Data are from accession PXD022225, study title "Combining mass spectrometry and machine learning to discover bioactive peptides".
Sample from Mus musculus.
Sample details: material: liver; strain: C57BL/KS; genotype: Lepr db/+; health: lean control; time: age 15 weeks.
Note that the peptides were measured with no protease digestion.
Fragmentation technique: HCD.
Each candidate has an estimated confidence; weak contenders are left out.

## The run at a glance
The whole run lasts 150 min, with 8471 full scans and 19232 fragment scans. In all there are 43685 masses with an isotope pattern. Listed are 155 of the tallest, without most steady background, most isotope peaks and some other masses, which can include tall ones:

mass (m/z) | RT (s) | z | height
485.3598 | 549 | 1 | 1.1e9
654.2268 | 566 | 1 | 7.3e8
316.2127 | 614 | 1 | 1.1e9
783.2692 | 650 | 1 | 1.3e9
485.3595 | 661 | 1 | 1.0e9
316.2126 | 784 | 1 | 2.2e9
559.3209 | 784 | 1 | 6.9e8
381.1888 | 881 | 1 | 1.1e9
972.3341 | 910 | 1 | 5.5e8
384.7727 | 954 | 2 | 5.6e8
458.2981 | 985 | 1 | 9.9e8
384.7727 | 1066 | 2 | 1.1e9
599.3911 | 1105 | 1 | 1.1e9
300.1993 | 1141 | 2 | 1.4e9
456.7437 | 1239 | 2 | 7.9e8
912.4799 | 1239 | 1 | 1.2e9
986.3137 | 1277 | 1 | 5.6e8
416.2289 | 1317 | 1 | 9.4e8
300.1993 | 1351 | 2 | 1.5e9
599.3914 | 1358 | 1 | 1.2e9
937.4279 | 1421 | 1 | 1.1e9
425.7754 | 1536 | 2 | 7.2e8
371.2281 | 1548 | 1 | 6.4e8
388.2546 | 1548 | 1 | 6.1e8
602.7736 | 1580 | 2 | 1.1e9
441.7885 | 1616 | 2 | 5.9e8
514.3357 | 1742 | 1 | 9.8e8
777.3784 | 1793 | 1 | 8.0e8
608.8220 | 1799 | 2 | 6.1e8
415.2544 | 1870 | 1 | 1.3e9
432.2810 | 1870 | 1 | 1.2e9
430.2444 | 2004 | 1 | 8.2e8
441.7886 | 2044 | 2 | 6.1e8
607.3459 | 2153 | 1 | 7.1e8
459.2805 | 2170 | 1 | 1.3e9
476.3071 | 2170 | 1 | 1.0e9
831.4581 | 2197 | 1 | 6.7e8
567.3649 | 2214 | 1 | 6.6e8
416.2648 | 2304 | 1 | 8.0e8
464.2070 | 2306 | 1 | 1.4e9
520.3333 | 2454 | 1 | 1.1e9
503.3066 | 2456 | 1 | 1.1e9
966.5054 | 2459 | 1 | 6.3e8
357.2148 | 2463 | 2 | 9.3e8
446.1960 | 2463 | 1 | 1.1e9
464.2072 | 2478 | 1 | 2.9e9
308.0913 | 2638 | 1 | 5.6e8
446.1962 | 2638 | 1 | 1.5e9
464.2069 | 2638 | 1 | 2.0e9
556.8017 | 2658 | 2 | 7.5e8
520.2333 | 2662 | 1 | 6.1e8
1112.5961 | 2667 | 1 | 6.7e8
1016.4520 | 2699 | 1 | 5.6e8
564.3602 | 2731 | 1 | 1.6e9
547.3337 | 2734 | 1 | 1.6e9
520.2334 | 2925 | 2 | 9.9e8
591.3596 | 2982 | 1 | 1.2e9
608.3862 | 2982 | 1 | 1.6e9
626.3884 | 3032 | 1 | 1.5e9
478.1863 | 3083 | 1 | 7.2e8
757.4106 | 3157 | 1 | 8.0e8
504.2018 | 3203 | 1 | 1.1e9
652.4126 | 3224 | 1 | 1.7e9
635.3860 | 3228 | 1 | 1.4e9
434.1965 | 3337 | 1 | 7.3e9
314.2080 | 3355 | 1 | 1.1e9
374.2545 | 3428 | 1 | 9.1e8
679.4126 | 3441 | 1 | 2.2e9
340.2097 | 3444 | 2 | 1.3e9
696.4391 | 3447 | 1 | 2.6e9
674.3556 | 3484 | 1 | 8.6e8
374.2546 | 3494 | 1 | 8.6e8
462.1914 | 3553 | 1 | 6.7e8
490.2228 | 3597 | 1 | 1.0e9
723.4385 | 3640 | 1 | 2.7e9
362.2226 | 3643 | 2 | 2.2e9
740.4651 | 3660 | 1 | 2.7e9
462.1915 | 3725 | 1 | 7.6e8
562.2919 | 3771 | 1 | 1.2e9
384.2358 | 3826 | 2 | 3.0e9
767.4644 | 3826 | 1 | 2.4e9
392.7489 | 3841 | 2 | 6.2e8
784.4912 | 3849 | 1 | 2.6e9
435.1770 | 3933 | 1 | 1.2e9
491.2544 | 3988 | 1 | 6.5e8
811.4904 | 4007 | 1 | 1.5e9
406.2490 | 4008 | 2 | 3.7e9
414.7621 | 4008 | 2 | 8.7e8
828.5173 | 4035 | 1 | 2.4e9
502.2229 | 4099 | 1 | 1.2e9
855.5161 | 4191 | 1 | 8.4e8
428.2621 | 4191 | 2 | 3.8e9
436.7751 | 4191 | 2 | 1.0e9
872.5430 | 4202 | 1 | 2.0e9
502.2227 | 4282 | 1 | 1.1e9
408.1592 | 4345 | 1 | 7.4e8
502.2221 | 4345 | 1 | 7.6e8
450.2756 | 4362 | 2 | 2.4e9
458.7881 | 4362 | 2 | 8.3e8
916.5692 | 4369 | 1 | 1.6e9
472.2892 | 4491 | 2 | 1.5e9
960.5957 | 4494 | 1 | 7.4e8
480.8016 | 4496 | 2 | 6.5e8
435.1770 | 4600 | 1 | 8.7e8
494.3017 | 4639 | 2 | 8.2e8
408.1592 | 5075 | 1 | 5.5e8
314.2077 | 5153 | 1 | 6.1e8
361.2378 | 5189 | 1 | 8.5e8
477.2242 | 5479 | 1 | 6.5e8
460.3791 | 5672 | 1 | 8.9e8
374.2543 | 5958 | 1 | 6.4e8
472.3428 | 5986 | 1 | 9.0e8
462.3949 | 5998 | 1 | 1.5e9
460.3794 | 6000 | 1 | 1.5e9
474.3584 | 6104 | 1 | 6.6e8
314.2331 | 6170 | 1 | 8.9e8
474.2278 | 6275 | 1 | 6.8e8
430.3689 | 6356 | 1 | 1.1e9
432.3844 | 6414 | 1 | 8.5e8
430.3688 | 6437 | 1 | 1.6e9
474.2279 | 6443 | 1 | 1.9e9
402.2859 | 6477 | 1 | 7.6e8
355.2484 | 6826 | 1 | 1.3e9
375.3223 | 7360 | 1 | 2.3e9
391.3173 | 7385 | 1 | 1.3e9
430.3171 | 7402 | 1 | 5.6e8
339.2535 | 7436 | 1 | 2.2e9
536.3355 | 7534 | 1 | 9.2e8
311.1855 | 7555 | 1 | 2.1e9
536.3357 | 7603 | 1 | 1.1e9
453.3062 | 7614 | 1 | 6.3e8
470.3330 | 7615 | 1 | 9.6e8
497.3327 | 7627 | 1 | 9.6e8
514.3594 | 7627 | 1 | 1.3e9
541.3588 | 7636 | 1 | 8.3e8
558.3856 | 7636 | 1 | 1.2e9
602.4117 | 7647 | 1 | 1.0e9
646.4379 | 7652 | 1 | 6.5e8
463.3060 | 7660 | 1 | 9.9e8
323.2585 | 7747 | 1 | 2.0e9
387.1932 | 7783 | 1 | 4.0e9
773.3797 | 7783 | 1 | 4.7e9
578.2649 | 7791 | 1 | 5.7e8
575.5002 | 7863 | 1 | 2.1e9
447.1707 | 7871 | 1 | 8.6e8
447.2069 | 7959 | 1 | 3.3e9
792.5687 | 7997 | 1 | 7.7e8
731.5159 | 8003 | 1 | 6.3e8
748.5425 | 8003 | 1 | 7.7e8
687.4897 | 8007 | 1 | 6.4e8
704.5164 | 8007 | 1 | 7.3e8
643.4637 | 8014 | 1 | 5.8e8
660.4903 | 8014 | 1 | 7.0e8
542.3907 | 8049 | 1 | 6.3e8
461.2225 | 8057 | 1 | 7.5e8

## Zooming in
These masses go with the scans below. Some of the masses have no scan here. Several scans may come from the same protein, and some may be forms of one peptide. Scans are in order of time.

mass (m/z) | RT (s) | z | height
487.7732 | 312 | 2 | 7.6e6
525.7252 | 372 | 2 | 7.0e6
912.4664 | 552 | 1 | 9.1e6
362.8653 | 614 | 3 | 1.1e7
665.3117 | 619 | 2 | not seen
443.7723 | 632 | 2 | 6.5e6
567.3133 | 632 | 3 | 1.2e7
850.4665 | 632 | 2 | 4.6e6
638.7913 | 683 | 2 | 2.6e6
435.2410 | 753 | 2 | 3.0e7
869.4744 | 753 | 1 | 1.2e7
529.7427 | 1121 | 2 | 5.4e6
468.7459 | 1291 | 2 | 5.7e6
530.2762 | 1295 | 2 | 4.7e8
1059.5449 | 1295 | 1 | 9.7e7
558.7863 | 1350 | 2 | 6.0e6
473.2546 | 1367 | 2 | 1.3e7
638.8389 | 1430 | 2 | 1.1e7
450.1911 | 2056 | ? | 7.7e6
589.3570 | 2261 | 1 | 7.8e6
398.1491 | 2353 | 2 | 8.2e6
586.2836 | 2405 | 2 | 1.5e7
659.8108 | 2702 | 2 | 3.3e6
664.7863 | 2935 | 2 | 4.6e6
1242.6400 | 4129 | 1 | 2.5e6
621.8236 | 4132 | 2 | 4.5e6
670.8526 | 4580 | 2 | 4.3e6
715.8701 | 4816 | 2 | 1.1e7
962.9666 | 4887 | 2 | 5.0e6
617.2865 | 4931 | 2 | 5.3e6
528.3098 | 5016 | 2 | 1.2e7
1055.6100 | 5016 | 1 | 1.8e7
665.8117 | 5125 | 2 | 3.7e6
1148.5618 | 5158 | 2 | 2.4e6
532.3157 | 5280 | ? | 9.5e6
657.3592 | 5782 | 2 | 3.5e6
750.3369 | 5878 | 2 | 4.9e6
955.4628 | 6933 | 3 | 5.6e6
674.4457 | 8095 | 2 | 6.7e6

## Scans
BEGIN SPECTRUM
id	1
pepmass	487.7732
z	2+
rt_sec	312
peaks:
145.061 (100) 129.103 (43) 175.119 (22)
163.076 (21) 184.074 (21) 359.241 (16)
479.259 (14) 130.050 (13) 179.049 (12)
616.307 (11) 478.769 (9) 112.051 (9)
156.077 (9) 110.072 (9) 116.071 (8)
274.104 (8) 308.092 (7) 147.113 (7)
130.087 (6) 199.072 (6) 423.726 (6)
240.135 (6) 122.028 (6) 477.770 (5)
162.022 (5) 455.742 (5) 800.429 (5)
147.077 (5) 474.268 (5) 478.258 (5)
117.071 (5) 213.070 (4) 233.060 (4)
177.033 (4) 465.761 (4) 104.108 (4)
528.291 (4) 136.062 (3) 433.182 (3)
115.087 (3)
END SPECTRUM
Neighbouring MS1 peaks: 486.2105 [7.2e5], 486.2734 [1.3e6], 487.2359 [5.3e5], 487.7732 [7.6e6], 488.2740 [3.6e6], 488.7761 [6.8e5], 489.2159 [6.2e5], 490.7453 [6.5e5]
Sequence: KTRDDLAR
P(correct): 98%
Identified fragments: 175.119 [y1] | 359.241 [y3] | 474.268 [y4] | 423.726 [y7(2+)] | 616.307 [b5] | 800.429 [b7] | 478.769 [precursor-H2O(2+)] | 479.259 [precursor-NH3(2+)]

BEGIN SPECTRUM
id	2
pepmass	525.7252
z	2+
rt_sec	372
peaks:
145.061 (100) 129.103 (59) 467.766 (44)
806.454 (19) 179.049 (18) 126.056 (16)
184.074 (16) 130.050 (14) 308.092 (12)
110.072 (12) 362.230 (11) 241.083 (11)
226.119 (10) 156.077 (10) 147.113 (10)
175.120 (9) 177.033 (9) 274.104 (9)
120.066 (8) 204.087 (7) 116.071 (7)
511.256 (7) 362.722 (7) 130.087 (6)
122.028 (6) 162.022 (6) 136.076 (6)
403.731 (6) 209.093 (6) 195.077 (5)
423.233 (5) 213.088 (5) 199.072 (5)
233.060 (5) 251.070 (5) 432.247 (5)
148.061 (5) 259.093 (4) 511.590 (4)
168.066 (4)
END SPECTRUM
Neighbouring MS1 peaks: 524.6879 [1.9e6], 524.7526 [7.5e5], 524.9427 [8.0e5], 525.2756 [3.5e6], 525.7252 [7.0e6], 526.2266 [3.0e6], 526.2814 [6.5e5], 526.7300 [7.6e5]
Sequence: EEEEQQMK
P(correct): 85%
Identified fragments: 147.113 [y1] | 259.093 [b2] | 129.103 [y1-H2O] | 130.087 [y1-NH3] | 241.083 [b2-H2O]

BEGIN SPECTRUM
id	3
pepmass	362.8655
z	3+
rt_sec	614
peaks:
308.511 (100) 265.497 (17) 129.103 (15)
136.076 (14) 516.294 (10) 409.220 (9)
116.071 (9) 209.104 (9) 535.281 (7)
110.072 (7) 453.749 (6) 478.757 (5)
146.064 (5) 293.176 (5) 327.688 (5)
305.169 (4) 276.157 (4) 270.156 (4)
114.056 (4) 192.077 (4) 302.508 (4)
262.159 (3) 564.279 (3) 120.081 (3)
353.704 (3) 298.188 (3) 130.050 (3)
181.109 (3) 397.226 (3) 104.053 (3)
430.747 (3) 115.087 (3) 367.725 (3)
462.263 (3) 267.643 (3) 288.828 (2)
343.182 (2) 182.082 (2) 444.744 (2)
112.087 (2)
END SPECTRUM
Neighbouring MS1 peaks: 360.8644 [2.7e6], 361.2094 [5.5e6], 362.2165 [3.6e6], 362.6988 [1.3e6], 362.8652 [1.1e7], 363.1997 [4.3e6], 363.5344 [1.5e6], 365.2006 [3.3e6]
Sequence: [+42.0106]-ARPRPREY
P(correct): 65%
Identified fragments: 182.082 [y1] | 564.279 [y4] | 409.220 [y6(2+)] | 114.056 [b1] | 270.156 [b2] | 262.159 [b4(2+)] | 478.757 [y7-NH3(2+)] | 444.744 [b7-NH3(2+)] | 112.087 [imm(R-NH3)] | 136.076 [imm(Y)]

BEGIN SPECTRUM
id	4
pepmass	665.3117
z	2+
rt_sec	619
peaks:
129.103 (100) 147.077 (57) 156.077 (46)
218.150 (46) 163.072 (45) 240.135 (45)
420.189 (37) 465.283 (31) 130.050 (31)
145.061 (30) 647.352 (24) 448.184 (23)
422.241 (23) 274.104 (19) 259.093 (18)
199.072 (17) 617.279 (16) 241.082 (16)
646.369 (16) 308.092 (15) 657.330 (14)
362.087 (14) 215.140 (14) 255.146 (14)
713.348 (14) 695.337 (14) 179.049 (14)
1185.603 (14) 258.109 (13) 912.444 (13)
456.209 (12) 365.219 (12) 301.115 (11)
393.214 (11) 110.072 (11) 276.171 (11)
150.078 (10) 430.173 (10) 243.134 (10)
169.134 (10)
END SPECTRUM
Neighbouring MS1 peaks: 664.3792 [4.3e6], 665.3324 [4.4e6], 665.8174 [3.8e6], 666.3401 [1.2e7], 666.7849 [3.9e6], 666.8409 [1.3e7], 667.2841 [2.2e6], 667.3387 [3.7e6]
Sequence: EKPTEQPVEESG
P(correct): 60%
Identified fragments: 163.072 [y2] | 617.279 [y6] | 713.348 [b6] | 145.061 [y2-H2O] | 274.104 [y3-H2O] | 240.135 [b2-H2O] | 695.337 [b6-H2O] | 456.209 [int. PTEQ]

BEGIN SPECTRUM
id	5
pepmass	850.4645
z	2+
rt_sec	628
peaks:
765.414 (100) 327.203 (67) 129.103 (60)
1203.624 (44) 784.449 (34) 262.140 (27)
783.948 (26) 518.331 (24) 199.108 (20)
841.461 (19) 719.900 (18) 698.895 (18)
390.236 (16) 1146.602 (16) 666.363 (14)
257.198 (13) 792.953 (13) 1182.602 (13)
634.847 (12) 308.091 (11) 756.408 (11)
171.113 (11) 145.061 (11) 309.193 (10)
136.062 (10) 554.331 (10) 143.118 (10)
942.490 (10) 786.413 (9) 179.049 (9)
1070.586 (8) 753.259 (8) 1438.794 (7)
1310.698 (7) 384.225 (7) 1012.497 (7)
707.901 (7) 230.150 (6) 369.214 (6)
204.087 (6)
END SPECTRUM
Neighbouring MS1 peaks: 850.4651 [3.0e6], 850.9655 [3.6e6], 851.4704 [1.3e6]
Sequence: GLPTKGPTEVSDKKKD
P(correct): 99%
Identified fragments: 262.140 [y2] | 390.236 [y3] | 518.331 [y4] | 1146.602 [y10] | 1203.624 [y11] | 666.363 [y12(2+)] | 765.414 [y14(2+)] | 171.113 [b2] | 369.214 [b4] | 554.331 [b6] | 1182.602 [b12] | 1310.698 [b13] | 1438.794 [b14] | 719.900 [b14(2+)] | 783.948 [b15(2+)] | 756.408 [y14-H2O(2+)] | 143.118 [a2] | 841.461 [precursor-H2O(2+)] | 199.108 [int. PT] | 230.150 [int. TK] | 257.198 [int. KK] | 309.193 [int. PTK-H2O] | 327.203 [int. PTK] | 384.225 [int. PTKG] | 784.449 [b15(2+)+i]

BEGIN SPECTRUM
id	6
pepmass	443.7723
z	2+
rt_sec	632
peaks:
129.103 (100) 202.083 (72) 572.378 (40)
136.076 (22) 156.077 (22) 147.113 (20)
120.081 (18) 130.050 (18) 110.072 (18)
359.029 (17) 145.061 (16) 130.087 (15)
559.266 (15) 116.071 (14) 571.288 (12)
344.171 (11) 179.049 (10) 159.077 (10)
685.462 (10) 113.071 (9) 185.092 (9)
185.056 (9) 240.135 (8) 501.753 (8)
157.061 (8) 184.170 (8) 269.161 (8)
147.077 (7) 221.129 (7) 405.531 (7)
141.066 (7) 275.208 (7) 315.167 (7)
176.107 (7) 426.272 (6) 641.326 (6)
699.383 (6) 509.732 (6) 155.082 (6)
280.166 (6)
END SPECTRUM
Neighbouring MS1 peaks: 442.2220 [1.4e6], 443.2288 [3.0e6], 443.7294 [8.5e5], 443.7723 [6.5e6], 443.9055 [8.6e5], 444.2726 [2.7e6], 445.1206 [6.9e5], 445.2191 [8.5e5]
Sequence: SNLPTVKK
P(correct): 75%
Identified fragments: 147.113 [y1] | 275.208 [y2] | 572.378 [y5] | 685.462 [y6] | 202.083 [b2] | 315.167 [b3] | 129.103 [y1-H2O] | 130.087 [y1-NH3] | 185.056 [b2-NH3] | 426.272 [int. PTVK]

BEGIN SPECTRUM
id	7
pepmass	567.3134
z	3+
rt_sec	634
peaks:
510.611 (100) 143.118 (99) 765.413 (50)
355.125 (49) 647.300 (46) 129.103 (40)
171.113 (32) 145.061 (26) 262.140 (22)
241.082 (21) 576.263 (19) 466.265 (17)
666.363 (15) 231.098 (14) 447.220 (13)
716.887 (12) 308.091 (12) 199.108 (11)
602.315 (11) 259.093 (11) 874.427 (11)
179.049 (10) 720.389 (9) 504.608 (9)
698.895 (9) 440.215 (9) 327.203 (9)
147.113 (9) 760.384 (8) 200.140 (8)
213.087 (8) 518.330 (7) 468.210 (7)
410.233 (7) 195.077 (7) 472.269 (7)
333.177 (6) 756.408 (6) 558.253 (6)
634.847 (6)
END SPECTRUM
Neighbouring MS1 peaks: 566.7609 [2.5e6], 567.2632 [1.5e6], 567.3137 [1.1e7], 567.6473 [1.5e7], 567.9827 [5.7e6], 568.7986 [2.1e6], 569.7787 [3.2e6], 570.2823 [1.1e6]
The same neutral mass as scan 5, in a different charge state and at about the same time. The peaks in common include scan 5's b2, y2, y4, y12(2+) and y14(2+).
Sequence: GLPTKGPTEVSDKKKD
P(correct): 99%
Identified fragments: 262.140 [y2] | 518.330 [y4] | 720.389 [y6] | 410.233 [y7(2+)] | 602.315 [y11(2+)] | 666.363 [y12(2+)] | 716.887 [y13(2+)] | 765.413 [y14(2+)] | 510.611 [y14(3+)] | 171.113 [b2] | 756.408 [y14-H2O(2+)] | 143.118 [a2] | 327.203 [int. PTK]

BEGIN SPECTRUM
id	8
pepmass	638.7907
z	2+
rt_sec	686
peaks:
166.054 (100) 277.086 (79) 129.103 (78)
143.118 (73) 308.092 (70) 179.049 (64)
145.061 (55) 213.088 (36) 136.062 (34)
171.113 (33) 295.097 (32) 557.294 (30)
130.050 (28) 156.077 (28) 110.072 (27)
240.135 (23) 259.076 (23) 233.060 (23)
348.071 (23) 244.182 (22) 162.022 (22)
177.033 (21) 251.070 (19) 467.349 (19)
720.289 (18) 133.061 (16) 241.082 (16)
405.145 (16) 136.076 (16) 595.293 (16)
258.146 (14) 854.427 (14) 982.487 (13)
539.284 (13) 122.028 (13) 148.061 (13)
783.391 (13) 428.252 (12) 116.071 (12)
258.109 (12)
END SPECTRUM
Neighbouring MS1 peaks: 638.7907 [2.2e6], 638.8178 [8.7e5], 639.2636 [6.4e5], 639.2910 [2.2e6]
Sequence: GIEKEPEAQEM[+15.9949]
P(correct): 99%
Identified fragments: 166.054 [y1] | 295.097 [y2] | 720.289 [y6] | 171.113 [b2] | 428.252 [b4] | 557.294 [b5] | 783.391 [b7] | 854.427 [b8] | 982.487 [b9] | 277.086 [y2-H2O] | 405.145 [y3-H2O] | 539.284 [b5-H2O] | 143.118 [a2]

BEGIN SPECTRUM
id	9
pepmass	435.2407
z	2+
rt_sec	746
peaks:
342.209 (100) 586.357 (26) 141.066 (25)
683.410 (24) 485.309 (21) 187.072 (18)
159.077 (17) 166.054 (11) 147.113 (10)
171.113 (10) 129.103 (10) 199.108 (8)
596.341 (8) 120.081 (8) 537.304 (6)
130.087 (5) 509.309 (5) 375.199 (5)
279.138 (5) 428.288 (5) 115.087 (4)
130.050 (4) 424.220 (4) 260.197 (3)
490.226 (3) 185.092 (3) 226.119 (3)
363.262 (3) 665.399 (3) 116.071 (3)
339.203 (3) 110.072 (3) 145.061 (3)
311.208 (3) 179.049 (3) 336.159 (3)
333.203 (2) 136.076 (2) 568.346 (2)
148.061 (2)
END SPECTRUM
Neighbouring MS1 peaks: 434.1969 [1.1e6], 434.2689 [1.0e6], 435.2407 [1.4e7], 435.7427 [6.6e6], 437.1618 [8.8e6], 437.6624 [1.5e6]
Sequence: ADPTGPALK
P(correct): 99%
Identified fragments: 147.113 [y1] | 260.197 [y2] | 428.288 [y4] | 485.309 [y5] | 586.357 [y6] | 683.410 [y7] | 342.209 [y7(2+)] | 187.072 [b2] | 129.103 [y1-H2O] | 130.087 [y1-NH3] | 568.346 [y6-H2O] | 665.399 [y7-H2O] | 333.203 [y7-H2O(2+)] | 159.077 [a2] | 171.113 [int. PT-CO] | 199.108 [int. PT] | 226.119 [int. GPA] | 339.203 [int. GPAL] | 424.220 [int. PTGPA] | 537.304 [int. PTGPAL]

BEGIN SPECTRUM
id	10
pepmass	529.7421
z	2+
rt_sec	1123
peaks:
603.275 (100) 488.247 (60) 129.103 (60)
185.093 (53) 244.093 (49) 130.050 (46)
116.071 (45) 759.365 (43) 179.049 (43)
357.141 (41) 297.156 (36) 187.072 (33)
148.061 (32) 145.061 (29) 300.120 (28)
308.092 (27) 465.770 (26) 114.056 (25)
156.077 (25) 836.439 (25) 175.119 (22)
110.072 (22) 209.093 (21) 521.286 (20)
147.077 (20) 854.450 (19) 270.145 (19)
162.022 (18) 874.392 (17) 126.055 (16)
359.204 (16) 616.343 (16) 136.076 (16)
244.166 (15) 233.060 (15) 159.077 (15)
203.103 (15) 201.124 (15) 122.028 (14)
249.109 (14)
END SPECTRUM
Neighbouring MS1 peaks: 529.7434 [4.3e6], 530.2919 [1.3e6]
Sequence: [+42.0106]-AADGVDERSP
P(correct): 99%
Identified fragments: 116.071 [y1] | 203.103 [y2] | 359.204 [y3] | 488.247 [y4] | 603.275 [y5] | 759.365 [y7] | 874.392 [y8] | 114.056 [b1] | 185.093 [b2] | 300.120 [b3] | 357.141 [b4] | 244.093 [int. ADG]

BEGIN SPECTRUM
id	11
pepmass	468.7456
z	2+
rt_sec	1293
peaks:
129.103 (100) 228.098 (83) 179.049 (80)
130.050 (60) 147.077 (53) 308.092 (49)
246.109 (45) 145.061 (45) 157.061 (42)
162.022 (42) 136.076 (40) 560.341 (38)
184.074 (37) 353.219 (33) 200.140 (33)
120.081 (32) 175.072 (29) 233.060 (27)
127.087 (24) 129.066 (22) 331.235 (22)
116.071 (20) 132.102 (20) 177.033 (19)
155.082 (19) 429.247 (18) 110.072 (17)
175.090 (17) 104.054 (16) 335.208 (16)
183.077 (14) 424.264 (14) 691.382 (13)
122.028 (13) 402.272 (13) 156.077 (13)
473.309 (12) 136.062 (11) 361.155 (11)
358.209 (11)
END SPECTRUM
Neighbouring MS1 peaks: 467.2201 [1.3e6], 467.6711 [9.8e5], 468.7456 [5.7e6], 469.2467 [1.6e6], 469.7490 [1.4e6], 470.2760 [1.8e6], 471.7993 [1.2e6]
Sequence: SSAMSAAKAI
P(correct): 99%
Identified fragments: 132.102 [y1] | 331.235 [y3] | 402.272 [y4] | 473.309 [y5] | 560.341 [y6] | 691.382 [y7] | 175.072 [b2] | 246.109 [b3] | 157.061 [b2-H2O] | 228.098 [b3-H2O] | 147.077 [a2] | 358.209 [int. SAAK] | 361.155 [int. AMSA] | 104.054 [imm(M)]

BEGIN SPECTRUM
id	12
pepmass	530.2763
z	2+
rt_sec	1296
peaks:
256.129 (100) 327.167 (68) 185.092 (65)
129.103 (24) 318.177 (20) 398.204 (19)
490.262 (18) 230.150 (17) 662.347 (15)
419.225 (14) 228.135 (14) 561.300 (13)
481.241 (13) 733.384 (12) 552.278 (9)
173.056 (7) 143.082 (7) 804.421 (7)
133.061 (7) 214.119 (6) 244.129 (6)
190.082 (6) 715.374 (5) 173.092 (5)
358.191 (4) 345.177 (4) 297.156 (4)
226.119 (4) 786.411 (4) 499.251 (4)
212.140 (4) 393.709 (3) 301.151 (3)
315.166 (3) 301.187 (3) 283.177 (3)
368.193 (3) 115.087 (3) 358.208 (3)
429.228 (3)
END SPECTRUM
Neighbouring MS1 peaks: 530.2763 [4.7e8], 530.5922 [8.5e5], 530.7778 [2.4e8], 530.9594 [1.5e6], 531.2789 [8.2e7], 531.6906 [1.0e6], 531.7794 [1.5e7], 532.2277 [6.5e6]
Sequence: [+42.0106]-AAAAATAATKGN
P(correct): 99%
Identified fragments: 133.061 [y1] | 190.082 [y2] | 318.177 [y3] | 419.225 [y4] | 490.262 [y5] | 561.300 [y6] | 662.347 [y7] | 733.384 [y8] | 804.421 [y9] | 185.092 [b2] | 256.129 [b3] | 327.167 [b4] | 398.204 [b5] | 499.251 [b6] | 173.056 [y2-NH3] | 301.151 [y3-NH3] | 715.374 [y8-H2O] | 358.191 [y8-H2O(2+)] | 786.411 [y9-H2O] | 393.709 [y9-H2O(2+)] | 429.228 [y10-H2O(2+)] | 481.241 [b6-H2O] | 552.278 [b7-H2O] | 228.135 [a3] | 115.087 [int. AA-CO] | 143.082 [int. AA] | 173.092 [int. AT] | 212.140 [int. TK-H2O] | 214.119 [int. AAA] | 226.119 [int. AAT-H2O] | 230.150 [int. TK] | 244.129 [int. AAT] | 283.177 [int. ATK-H2O] | 301.187 [int. ATK] | 315.166 [int. AAAT] | 345.177 [int. TAAT] | 358.208 [int. ATKG]

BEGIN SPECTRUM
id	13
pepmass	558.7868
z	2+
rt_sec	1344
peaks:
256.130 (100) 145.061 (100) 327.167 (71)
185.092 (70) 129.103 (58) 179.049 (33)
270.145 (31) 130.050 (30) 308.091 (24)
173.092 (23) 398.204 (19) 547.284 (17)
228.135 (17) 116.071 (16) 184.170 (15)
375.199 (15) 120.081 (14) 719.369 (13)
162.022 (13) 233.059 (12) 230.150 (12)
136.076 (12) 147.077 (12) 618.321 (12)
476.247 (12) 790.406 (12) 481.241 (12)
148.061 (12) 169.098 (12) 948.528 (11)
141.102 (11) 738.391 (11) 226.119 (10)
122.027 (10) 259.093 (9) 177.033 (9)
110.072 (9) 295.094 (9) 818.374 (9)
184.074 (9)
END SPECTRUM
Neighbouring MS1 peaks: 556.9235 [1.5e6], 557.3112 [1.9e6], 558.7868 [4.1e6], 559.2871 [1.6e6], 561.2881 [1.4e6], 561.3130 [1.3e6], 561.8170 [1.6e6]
Compared with scan 12, this peptide measures about 57.02 Da heavier. Recurring here: scan 12's b2, b3, b4 and b5. Shifted by that mass: scan 12's y3 to 375.199 (y4 here), y4 to 476.247 (y5 here), y5 to 547.284 (y6 here), y6 to 618.321 (y7 here), y7 to 719.369 (y8 here).
Sequence: [+42.0106]-AAAAATAATKGNG
P(correct): 99%
Identified fragments: 375.199 [y4] | 476.247 [y5] | 547.284 [y6] | 618.321 [y7] | 719.369 [y8] | 790.406 [y9] | 185.092 [b2] | 256.130 [b3] | 327.167 [b4] | 398.204 [b5] | 481.241 [b6-H2O] | 228.135 [a3] | 173.092 [int. AT] | 230.150 [int. TK]

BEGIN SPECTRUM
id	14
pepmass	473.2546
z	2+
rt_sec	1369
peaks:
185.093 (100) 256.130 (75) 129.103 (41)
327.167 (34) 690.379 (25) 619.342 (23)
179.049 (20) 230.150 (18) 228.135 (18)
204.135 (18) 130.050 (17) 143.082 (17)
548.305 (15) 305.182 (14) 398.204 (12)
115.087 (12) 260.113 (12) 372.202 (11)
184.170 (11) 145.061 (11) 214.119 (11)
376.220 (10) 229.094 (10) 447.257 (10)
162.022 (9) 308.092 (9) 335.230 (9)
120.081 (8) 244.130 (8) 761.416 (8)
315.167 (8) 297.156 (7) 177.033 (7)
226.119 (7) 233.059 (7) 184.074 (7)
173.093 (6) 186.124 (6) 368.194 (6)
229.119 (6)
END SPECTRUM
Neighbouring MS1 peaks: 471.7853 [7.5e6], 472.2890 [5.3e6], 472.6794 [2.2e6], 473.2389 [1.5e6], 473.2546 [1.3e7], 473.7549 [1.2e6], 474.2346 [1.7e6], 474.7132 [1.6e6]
Against scan 12, this peptide measures about 114.04 Da lighter. Recurring here: that scan's b2, b3, b4 and b5. Moved by the same mass: scan 12's y3 to 204.135 (y2 here), y4 to 305.182 (y3 here), y5 to 376.220 (y4 here), y6 to 447.257 (y5 here), y7 to 548.305 (y6 here).
Sequence: [+42.0106]-AAAAATAATKG
P(correct): 99%
Identified fragments: 204.135 [y2] | 305.182 [y3] | 376.220 [y4] | 447.257 [y5] | 548.305 [y6] | 619.342 [y7] | 690.379 [y8] | 761.416 [y9] | 185.093 [b2] | 256.130 [b3] | 327.167 [b4] | 398.204 [b5] | 186.124 [y2-H2O] | 372.202 [y9-H2O(2+)] | 228.135 [a3] | 115.087 [int. AA-CO] | 143.082 [int. AA] | 173.093 [int. AT] | 214.119 [int. AAA] | 226.119 [int. AAT-H2O] | 230.150 [int. TK] | 244.130 [int. AAT] | 315.167 [int. AAAT]

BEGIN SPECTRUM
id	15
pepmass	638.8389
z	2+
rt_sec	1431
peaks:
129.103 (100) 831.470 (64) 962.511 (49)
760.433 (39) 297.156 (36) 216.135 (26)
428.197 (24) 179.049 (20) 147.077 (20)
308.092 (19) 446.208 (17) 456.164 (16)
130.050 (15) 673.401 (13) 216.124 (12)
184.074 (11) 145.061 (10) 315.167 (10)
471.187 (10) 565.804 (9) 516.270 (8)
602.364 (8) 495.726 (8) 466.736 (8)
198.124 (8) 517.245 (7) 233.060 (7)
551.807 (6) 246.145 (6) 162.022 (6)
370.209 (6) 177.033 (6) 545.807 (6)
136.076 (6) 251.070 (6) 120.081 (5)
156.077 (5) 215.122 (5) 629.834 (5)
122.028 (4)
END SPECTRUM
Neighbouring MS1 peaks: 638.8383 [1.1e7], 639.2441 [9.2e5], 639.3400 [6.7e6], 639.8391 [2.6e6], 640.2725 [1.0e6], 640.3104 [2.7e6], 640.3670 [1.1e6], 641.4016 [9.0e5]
Sequence: [+42.0106]-GSKMASATRVVQ
P(correct): 99%
Identified fragments: 147.077 [y1] | 246.145 [y2] | 602.364 [y5] | 673.401 [y6] | 760.433 [y7] | 831.470 [y8] | 962.511 [y9] | 545.807 [y10(2+)] | 315.167 [b3] | 446.208 [b4] | 517.245 [b5] | 466.736 [b9(2+)] | 516.270 [b10(2+)] | 565.804 [b11(2+)] | 130.050 [y1-NH3] | 297.156 [b3-H2O] | 428.197 [b4-H2O] | 629.834 [precursor-H2O(2+)] | 198.124 [int. SK-H2O] | 216.135 [int. SK]

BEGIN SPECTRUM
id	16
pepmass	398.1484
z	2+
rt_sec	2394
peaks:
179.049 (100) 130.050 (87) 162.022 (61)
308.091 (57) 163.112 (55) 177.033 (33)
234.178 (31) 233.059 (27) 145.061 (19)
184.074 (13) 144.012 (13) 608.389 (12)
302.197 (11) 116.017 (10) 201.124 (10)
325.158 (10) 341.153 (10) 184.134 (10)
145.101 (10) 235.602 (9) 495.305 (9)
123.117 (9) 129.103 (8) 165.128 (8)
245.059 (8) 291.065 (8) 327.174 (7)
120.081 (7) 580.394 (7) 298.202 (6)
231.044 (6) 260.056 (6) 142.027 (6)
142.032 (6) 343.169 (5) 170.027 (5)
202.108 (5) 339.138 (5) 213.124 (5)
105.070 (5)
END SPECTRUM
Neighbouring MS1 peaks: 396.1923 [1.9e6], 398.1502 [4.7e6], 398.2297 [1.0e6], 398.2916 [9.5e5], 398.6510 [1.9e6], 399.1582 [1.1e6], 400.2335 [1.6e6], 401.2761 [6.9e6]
Sequence: unassigned

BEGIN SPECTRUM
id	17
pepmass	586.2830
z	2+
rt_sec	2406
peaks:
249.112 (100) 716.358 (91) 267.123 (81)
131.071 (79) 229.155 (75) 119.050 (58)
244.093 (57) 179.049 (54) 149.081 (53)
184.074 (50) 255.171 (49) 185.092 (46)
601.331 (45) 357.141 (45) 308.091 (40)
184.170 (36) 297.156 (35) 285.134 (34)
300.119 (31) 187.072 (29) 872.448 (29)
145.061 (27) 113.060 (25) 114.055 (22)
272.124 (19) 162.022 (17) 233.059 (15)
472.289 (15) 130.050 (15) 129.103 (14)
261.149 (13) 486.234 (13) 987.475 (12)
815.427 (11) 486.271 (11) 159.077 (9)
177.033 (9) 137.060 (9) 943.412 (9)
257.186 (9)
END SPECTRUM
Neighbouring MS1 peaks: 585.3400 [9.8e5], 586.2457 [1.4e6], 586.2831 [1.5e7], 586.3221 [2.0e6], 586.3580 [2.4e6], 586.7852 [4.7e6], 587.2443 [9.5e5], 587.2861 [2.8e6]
Against scan 10, this peptide measures about 113.08 Da heavier. Shared peaks include scan 10's b1, b2, b3 and b4. Moved by the same mass: scan 10's y1 to 229.155 (y2 here), y3 to 472.289 (y4 here), y4 to 601.331 (y5 here), y5 to 716.358 (y6 here), y7 to 872.448 (y8 here).
Sequence: [+42.0106]-AADGVDERSPL
P(correct): 99%
Identified fragments: 229.155 [y2] | 472.289 [y4] | 601.331 [y5] | 716.358 [y6] | 815.427 [y7] | 872.448 [y8] | 987.475 [y9] | 114.055 [b1] | 185.092 [b2] | 300.119 [b3] | 357.141 [b4] | 943.412 [b9] | 272.124 [a3] | 244.093 [int. ADG]

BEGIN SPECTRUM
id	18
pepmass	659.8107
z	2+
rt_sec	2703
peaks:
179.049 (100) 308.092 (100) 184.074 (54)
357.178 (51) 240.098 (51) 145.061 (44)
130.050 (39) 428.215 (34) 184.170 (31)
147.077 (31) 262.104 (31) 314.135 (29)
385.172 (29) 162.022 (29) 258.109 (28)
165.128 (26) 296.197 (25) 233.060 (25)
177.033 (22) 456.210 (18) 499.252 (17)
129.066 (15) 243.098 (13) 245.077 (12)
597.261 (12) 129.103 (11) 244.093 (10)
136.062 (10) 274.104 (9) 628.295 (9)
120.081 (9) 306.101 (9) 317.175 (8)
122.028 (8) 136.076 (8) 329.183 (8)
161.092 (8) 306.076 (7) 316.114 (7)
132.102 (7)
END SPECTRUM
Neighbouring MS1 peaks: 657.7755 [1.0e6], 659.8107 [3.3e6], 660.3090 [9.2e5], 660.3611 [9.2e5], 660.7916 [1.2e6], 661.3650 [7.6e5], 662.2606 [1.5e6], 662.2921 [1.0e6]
Sequence: [+42.0106]-SQVAAESTAGLDQ
P(correct): 99%
Identified fragments: 147.077 [y1] | 262.104 [y2] | 130.050 [b1] | 258.109 [b2] | 357.178 [b3] | 428.215 [b4] | 499.252 [b5] | 628.295 [b6] | 129.066 [y1-H2O] | 244.093 [y2-H2O] | 245.077 [y2-NH3] | 240.098 [b2-H2O] | 329.183 [a3]

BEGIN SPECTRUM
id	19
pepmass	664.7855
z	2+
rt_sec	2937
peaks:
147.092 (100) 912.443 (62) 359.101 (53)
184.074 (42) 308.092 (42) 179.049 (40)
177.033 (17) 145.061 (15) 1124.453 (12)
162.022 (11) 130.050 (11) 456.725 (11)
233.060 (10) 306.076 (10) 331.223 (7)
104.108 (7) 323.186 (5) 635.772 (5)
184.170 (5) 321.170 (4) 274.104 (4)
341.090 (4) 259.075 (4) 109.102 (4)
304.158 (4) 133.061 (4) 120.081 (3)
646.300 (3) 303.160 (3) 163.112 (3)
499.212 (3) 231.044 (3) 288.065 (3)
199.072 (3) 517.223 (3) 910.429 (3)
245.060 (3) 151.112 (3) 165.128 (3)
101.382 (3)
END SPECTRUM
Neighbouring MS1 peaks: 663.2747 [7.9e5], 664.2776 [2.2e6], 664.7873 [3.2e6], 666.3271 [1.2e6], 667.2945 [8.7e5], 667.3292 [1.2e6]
Sequence: unassigned

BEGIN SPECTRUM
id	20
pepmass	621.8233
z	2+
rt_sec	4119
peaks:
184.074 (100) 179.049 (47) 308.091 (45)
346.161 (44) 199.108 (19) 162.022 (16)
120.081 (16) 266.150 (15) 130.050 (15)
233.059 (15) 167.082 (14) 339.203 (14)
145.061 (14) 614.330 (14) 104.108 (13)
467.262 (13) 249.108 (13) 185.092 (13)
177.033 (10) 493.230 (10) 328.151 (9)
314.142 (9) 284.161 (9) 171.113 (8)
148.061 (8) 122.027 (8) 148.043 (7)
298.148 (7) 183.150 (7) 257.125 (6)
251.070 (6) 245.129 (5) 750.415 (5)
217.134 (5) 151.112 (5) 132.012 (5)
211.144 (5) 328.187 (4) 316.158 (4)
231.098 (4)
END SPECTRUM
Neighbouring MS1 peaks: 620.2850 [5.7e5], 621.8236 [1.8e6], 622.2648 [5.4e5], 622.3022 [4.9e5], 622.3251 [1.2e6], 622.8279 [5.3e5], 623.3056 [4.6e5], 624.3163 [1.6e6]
Sequence: PSVPIQQFPTE
P(correct): 99%
Identified fragments: 148.061 [y1] | 249.108 [y2] | 346.161 [y3] | 493.230 [y4] | 185.092 [b2] | 284.161 [b3] | 750.415 [b7] | 130.050 [y1-H2O] | 231.098 [y2-H2O] | 328.151 [y3-H2O] | 167.082 [b2-H2O] | 266.150 [b3-H2O] | 339.203 [int. PIQ] | 467.262 [int. PIQQ] | 614.330 [int. PIQQF] | 120.081 [imm(F)]

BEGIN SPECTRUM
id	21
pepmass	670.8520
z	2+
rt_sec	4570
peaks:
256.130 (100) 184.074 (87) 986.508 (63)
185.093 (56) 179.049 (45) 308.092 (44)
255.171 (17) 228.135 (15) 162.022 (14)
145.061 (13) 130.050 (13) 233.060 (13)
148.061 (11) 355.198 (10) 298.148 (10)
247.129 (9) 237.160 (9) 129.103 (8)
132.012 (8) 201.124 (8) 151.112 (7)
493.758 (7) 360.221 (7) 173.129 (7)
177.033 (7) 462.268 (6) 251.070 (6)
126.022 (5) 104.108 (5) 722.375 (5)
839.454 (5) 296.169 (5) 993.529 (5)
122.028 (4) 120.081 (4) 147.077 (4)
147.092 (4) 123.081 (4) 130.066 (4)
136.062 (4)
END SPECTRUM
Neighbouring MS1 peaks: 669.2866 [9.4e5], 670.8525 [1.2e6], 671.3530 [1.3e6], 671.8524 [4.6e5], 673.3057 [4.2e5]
Sequence: [+42.0106]-AAAVPQRAWTVE
P(correct): 99%
Identified fragments: 148.061 [y1] | 247.129 [y2] | 986.508 [y8] | 493.758 [y8(2+)] | 185.093 [b2] | 256.130 [b3] | 355.198 [b4] | 993.529 [b9] | 130.050 [y1-H2O] | 228.135 [a3] | 173.129 [int. TV-CO] | 201.124 [int. TV]

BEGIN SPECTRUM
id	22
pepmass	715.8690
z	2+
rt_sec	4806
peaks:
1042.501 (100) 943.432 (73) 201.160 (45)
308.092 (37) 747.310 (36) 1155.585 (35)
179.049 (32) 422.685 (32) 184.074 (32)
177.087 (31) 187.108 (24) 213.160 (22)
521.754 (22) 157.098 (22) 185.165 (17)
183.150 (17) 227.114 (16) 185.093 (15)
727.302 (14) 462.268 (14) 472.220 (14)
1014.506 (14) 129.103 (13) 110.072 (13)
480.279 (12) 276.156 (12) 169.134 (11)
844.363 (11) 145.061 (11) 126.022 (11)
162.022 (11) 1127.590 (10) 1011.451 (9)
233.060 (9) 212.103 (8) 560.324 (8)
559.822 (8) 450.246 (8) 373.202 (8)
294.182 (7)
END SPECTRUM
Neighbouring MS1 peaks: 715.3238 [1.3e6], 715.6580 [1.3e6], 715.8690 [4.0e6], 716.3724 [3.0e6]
Sequence: [+42.0106]-MNTRSDPVVIVSA
P(correct): 99%
Identified fragments: 177.087 [y2] | 276.156 [y3] | 747.310 [b6] | 844.363 [b7] | 422.685 [b7(2+)] | 943.432 [b8] | 472.220 [b8(2+)] | 1042.501 [b9] | 521.754 [b9(2+)] | 1155.585 [b10] | 1014.506 [a9] | 1127.590 [a10] | 185.165 [int. VI-CO] | 187.108 [int. VS] | 213.160 [int. VI]

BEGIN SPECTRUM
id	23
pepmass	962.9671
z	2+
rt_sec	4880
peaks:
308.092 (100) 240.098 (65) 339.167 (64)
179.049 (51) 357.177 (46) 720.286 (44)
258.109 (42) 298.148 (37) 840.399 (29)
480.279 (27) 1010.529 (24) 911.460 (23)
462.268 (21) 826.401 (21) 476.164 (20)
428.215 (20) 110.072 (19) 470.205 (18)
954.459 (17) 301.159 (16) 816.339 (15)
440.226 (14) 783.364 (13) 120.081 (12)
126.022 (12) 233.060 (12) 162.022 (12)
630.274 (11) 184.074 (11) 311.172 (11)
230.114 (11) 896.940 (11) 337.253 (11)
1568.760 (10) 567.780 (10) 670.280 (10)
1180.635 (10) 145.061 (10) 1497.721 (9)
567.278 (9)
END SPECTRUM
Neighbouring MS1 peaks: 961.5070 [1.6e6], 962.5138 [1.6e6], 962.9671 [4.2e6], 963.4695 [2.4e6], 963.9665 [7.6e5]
Sequence: [+42.0106]-AGSVADSDAVVKLDDGHLN
P(correct): 99%
Identified fragments: 440.226 [y4] | 670.280 [y6] | 783.364 [y7] | 911.460 [y8] | 1010.529 [y9] | 1180.635 [y11] | 1497.721 [y14] | 1568.760 [y15] | 258.109 [b3] | 357.177 [b4] | 428.215 [b5] | 630.274 [b7] | 816.339 [b9] | 840.399 [b17(2+)] | 896.940 [b18(2+)] | 240.098 [b3-H2O] | 339.167 [b4-H2O] | 230.114 [a3] | 954.459 [precursor-NH3(2+)] | 145.061 [int. GS] | 110.072 [imm(H)]

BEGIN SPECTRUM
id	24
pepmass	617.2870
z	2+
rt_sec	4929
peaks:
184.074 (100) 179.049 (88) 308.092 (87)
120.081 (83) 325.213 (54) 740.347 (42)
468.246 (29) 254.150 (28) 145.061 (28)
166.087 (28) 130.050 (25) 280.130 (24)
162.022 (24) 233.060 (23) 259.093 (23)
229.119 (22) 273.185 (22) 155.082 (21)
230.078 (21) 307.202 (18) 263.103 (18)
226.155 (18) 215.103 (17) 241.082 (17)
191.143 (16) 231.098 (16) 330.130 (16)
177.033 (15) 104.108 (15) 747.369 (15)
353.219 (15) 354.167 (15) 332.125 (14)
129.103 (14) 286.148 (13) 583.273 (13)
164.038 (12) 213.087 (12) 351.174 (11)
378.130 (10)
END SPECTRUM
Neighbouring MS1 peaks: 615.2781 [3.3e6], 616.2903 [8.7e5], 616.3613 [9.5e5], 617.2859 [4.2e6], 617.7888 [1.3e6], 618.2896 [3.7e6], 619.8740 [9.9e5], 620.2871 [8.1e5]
Sequence: EELDPGVVDNF
P(correct): 99%
Identified fragments: 166.087 [y1] | 280.130 [y2] | 747.369 [y7] | 259.093 [b2] | 740.347 [b7] | 263.103 [y2-NH3] | 378.130 [y3-NH3] | 241.082 [b2-H2O] | 354.167 [b3-H2O] | 231.098 [a2] | 254.150 [int. PGV] | 353.219 [int. PGVV] | 468.246 [int. PGVVD] | 120.081 [imm(F)]

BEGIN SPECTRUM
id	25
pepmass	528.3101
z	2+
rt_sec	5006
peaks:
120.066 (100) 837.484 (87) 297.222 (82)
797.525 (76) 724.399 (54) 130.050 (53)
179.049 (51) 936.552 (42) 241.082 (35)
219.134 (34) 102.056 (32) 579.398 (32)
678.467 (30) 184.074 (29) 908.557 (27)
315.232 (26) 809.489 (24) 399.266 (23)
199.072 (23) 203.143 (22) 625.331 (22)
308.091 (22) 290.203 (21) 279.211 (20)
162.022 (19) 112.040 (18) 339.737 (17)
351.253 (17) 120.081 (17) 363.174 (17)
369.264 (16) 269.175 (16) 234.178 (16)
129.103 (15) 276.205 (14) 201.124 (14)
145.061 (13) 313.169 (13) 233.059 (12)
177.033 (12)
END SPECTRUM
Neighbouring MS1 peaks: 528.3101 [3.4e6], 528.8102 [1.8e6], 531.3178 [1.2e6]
Sequence: [+42.0106]-SEPIRVLVT
P(correct): 99%
Identified fragments: 120.066 [y1] | 219.134 [y2] | 797.525 [y7] | 399.266 [y7(2+)] | 130.050 [b1] | 625.331 [b5] | 313.169 [b5(2+)] | 724.399 [b6] | 837.484 [b7] | 936.552 [b8] | 201.124 [y2-H2O] | 908.557 [y8-H2O] | 241.082 [b2-H2O] | 102.056 [a1] | 809.489 [a7] | 369.264 [int. IRV] | 579.398 [int. PIRVL] | 678.467 [int. PIRVLV]

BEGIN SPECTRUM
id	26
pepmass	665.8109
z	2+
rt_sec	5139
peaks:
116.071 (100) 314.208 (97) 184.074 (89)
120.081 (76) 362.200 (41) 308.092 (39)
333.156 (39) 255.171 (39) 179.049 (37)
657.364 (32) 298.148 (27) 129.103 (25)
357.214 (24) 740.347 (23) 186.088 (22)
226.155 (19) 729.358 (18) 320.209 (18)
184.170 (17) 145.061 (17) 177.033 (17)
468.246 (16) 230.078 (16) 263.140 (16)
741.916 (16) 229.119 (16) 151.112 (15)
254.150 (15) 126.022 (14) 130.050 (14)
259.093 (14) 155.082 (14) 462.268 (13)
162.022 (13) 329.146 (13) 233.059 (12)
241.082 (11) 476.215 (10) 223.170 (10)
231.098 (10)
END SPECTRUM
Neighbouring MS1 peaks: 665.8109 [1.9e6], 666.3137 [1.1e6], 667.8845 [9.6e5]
Relative to scan 24, this peptide measures about 97.05 Da heavier. The peaks in common include that scan's b2 and b7. Shifted by that mass: that scan's y1 to 263.140 (y2 here).
Sequence: EELDPGVVDNFP
P(correct): 90%
Identified fragments: 116.071 [y1] | 263.140 [y2] | 259.093 [b2] | 740.347 [b7] | 729.358 [y7-H2O] | 241.082 [b2-H2O] | 231.098 [a2] | 254.150 [int. PGV] | 329.146 [int. VDN] | 468.246 [int. PGVVD] | 476.215 [int. VDNF] | 120.081 [imm(F)]

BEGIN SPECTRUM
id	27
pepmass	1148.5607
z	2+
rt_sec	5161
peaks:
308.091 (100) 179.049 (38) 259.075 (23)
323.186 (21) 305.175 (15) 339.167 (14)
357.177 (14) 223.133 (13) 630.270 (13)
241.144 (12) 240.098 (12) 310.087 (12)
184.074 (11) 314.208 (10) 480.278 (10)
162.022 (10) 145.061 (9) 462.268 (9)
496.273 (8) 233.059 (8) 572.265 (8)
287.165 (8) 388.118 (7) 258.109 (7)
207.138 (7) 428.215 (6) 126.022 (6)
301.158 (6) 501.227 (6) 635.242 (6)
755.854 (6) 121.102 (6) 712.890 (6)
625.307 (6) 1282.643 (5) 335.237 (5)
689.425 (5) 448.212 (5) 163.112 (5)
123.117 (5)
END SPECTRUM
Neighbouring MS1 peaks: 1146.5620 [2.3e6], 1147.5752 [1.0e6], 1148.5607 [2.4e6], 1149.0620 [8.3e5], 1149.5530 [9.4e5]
Compared with scan 23, this peptide measures about 371.19 Da heavier. Shared peaks include that scan's b3, b4, b5 and b7. Moved by the same mass: scan 23's y8 to 1282.643 (y12 here).
Sequence: [+42.0106]-AGSVADSDAVVKLDDGHLNNSLG
P(correct): 60%
Identified fragments: 1282.643 [y12] | 258.109 [b3] | 357.177 [b4] | 428.215 [b5] | 630.270 [b7] | 240.098 [b3-H2O] | 339.167 [b4-H2O]

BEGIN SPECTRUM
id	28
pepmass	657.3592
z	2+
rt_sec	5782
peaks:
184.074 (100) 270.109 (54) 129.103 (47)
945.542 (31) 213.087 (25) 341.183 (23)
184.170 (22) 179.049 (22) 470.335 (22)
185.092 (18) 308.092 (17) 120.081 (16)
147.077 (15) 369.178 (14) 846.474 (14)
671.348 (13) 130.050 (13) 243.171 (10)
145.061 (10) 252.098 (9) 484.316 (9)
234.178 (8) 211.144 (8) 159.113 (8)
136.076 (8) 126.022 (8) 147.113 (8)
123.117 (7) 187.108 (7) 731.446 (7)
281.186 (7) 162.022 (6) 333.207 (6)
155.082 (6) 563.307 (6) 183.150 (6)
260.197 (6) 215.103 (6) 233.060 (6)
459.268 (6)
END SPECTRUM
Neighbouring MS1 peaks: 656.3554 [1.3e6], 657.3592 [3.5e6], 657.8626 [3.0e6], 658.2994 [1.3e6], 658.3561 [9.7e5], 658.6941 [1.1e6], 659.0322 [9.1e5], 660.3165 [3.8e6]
Sequence: DPGVVDNFPLLK
P(correct): 99%
Identified fragments: 147.113 [y1] | 260.197 [y2] | 470.335 [y4] | 731.446 [y6] | 846.474 [y7] | 945.542 [y8] | 213.087 [b2] | 270.109 [b3] | 369.178 [b4] | 129.103 [y1-H2O] | 243.171 [y2-NH3] | 252.098 [b3-H2O] | 185.092 [a2] | 341.183 [a4] | 120.081 [imm(F)]

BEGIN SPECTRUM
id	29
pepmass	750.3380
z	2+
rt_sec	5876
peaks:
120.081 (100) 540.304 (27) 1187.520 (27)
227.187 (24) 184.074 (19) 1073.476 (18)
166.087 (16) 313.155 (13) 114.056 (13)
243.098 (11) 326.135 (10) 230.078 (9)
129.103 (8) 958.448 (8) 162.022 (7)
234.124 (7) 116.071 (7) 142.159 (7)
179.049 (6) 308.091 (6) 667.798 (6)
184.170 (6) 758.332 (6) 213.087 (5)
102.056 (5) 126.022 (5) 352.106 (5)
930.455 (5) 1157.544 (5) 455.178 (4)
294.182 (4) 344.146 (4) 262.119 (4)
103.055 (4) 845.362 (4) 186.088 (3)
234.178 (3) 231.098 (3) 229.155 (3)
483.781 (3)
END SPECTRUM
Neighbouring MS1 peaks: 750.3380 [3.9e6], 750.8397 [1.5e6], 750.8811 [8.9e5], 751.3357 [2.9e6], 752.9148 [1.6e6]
Sequence: [+42.0106]-AETEERSLDNFF
P(correct): 99%
Identified fragments: 166.087 [y1] | 313.155 [y2] | 114.056 [b1] | 243.098 [b2] | 344.146 [b3] | 758.332 [b6] | 845.362 [b7] | 958.448 [b8] | 1073.476 [b9] | 1187.520 [b10] | 667.798 [b11(2+)] | 326.135 [b3-H2O] | 455.178 [b4-H2O] | 930.455 [a8] | 213.087 [int. ET-H2O] | 230.078 [int. DN] | 231.098 [int. ET] | 234.124 [int. NF-CO] | 262.119 [int. NF] | 102.056 [imm(E)] | 120.081 [imm(F)]

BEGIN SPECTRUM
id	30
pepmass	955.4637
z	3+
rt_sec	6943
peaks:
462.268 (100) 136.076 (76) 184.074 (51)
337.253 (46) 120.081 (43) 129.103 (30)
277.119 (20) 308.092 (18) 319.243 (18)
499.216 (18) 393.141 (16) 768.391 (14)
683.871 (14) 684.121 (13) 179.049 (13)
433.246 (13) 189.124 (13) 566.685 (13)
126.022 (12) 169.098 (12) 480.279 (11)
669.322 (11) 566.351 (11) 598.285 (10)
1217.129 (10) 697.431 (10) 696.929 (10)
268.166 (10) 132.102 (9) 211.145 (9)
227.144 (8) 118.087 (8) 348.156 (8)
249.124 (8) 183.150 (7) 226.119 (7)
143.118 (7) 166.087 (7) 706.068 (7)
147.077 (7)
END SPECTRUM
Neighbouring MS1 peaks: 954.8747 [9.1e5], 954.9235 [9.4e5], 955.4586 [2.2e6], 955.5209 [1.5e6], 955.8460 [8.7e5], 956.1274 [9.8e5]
Sequence: not identified

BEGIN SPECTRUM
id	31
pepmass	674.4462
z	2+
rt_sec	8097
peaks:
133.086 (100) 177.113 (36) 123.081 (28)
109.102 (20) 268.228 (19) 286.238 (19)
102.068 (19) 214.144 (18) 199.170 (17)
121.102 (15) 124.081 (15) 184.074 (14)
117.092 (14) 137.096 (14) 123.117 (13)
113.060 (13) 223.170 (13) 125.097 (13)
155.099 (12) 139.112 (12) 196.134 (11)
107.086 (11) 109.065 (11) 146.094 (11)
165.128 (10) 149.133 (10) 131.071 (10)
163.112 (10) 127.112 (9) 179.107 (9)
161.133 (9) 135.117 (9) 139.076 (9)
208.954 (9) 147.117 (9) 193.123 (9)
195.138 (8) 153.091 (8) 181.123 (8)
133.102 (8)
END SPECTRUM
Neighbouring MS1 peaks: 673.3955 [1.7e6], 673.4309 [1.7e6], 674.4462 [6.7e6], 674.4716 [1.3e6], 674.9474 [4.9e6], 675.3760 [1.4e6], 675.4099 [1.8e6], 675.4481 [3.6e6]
Sequence: unidentified

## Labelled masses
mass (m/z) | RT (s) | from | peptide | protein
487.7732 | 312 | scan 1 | KTRDDLAR | Gsta3
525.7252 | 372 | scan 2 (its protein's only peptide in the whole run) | EEEEQQMK | Prodh (rests on one peptide)
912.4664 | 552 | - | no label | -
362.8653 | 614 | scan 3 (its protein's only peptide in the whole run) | [+42.0106]-ARPRPREY (uncertain) | Hdgfl3, if the peptide is right (rests on one peptide)
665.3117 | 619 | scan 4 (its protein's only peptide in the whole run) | EKPTEQPVEESG (uncertain) | Acsf3, if the peptide is right (rests on one peptide)
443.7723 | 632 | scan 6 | SNLPTVKK (uncertain) | Gsta3, if the peptide is right
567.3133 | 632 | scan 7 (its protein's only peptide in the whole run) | GLPTKGPTEVSDKKKD | UPF0729 protein C18orf32 homolog (Q91WE4) (rests on one peptide)
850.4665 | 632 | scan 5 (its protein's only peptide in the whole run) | GLPTKGPTEVSDKKKD | UPF0729 protein C18orf32 homolog (Q91WE4) (rests on one peptide)
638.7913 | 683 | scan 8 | GIEKEPEAQEM[+15.9949] | Septin9
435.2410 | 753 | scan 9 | ADPTGPALK | Septin9
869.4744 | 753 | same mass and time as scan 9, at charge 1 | ADPTGPALK | Septin9
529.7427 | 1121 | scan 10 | [+42.0106]-AADGVDERSP | Pip4p2
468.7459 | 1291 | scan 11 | SSAMSAAKAI | Mdh1
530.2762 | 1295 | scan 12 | [+42.0106]-AAAAATAATKGN | Hacd2
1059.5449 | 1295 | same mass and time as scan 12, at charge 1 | [+42.0106]-AAAAATAATKGN | Hacd2
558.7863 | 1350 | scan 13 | [+42.0106]-AAAAATAATKGNG | Hacd2
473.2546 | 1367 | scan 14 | [+42.0106]-AAAAATAATKG | Hacd2
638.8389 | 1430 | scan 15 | [+42.0106]-GSKMASATRVVQ | Kgd4
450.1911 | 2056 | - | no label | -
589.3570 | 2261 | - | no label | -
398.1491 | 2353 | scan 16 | no label | -
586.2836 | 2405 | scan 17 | [+42.0106]-AADGVDERSPL | Pip4p2
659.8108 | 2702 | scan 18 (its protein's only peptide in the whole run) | [+42.0106]-SQVAAESTAGLDQ | Ddx3y (rests on one peptide)
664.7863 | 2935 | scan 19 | no label | -
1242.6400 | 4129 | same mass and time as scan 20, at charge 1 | PSVPIQQFPTE | Rpsa
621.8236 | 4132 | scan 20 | PSVPIQQFPTE | Rpsa
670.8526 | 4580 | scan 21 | [+42.0106]-AAAVPQRAWTVE | Fkbp3
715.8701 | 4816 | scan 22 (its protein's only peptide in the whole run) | [+42.0106]-MNTRSDPVVIVSA | Acat3 (rests on one peptide)
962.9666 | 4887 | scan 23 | [+42.0106]-AGSVADSDAVVKLDDGHLN | Lgalsl
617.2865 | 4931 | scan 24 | EELDPGVVDNF | Gsta3
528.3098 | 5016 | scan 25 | [+42.0106]-SEPIRVLVT | Mdh1
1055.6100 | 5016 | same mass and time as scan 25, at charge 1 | [+42.0106]-SEPIRVLVT | Mdh1
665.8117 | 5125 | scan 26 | EELDPGVVDNFP | Gsta3
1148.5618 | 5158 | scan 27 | [+42.0106]-AGSVADSDAVVKLDDGHLNNSLG (uncertain) | Lgalsl, if the peptide is right
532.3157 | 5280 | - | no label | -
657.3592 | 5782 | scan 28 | DPGVVDNFPLLK | Gsta3
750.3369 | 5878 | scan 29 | [+42.0106]-AETEERSLDNFF | Cdv3
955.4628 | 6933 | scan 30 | no label | -
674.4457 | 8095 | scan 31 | no label | -

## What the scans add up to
- Scans 1, 24, 26 and 28: 4 peptides of Glutathione S-transferase A3 (Gsta3, P30115). These scans cover residues 36-43 and 168-182 of its 221 residues. Scan 6 may belong here too.
- Scans 8 and 9: 2 peptides of Septin-9 (Septin9, Q80UG5). These scans cover residues 20-28 and 573-583 of its 583 residues.
- Scans 10 and 17: 2 peptides of Type 2 phosphatidylinositol 4,5-bisphosphate 4-phosphatase (Pip4p2, Q9CZX7). These scans cover residues 2-12 of its 257 residues.
- Scans 11 and 25: 2 peptides of Malate dehydrogenase, cytoplasmic (Mdh1, P14152). These scans cover residues 2-10 and 241-250 of its 334 residues.
- Scans 12, 13 and 14: 3 peptides of Very-long-chain (3R)-3-hydroxyacyl-CoA dehydratase 2 (Hacd2, Q9D3B1). These scans cover residues 2-14 of its 254 residues.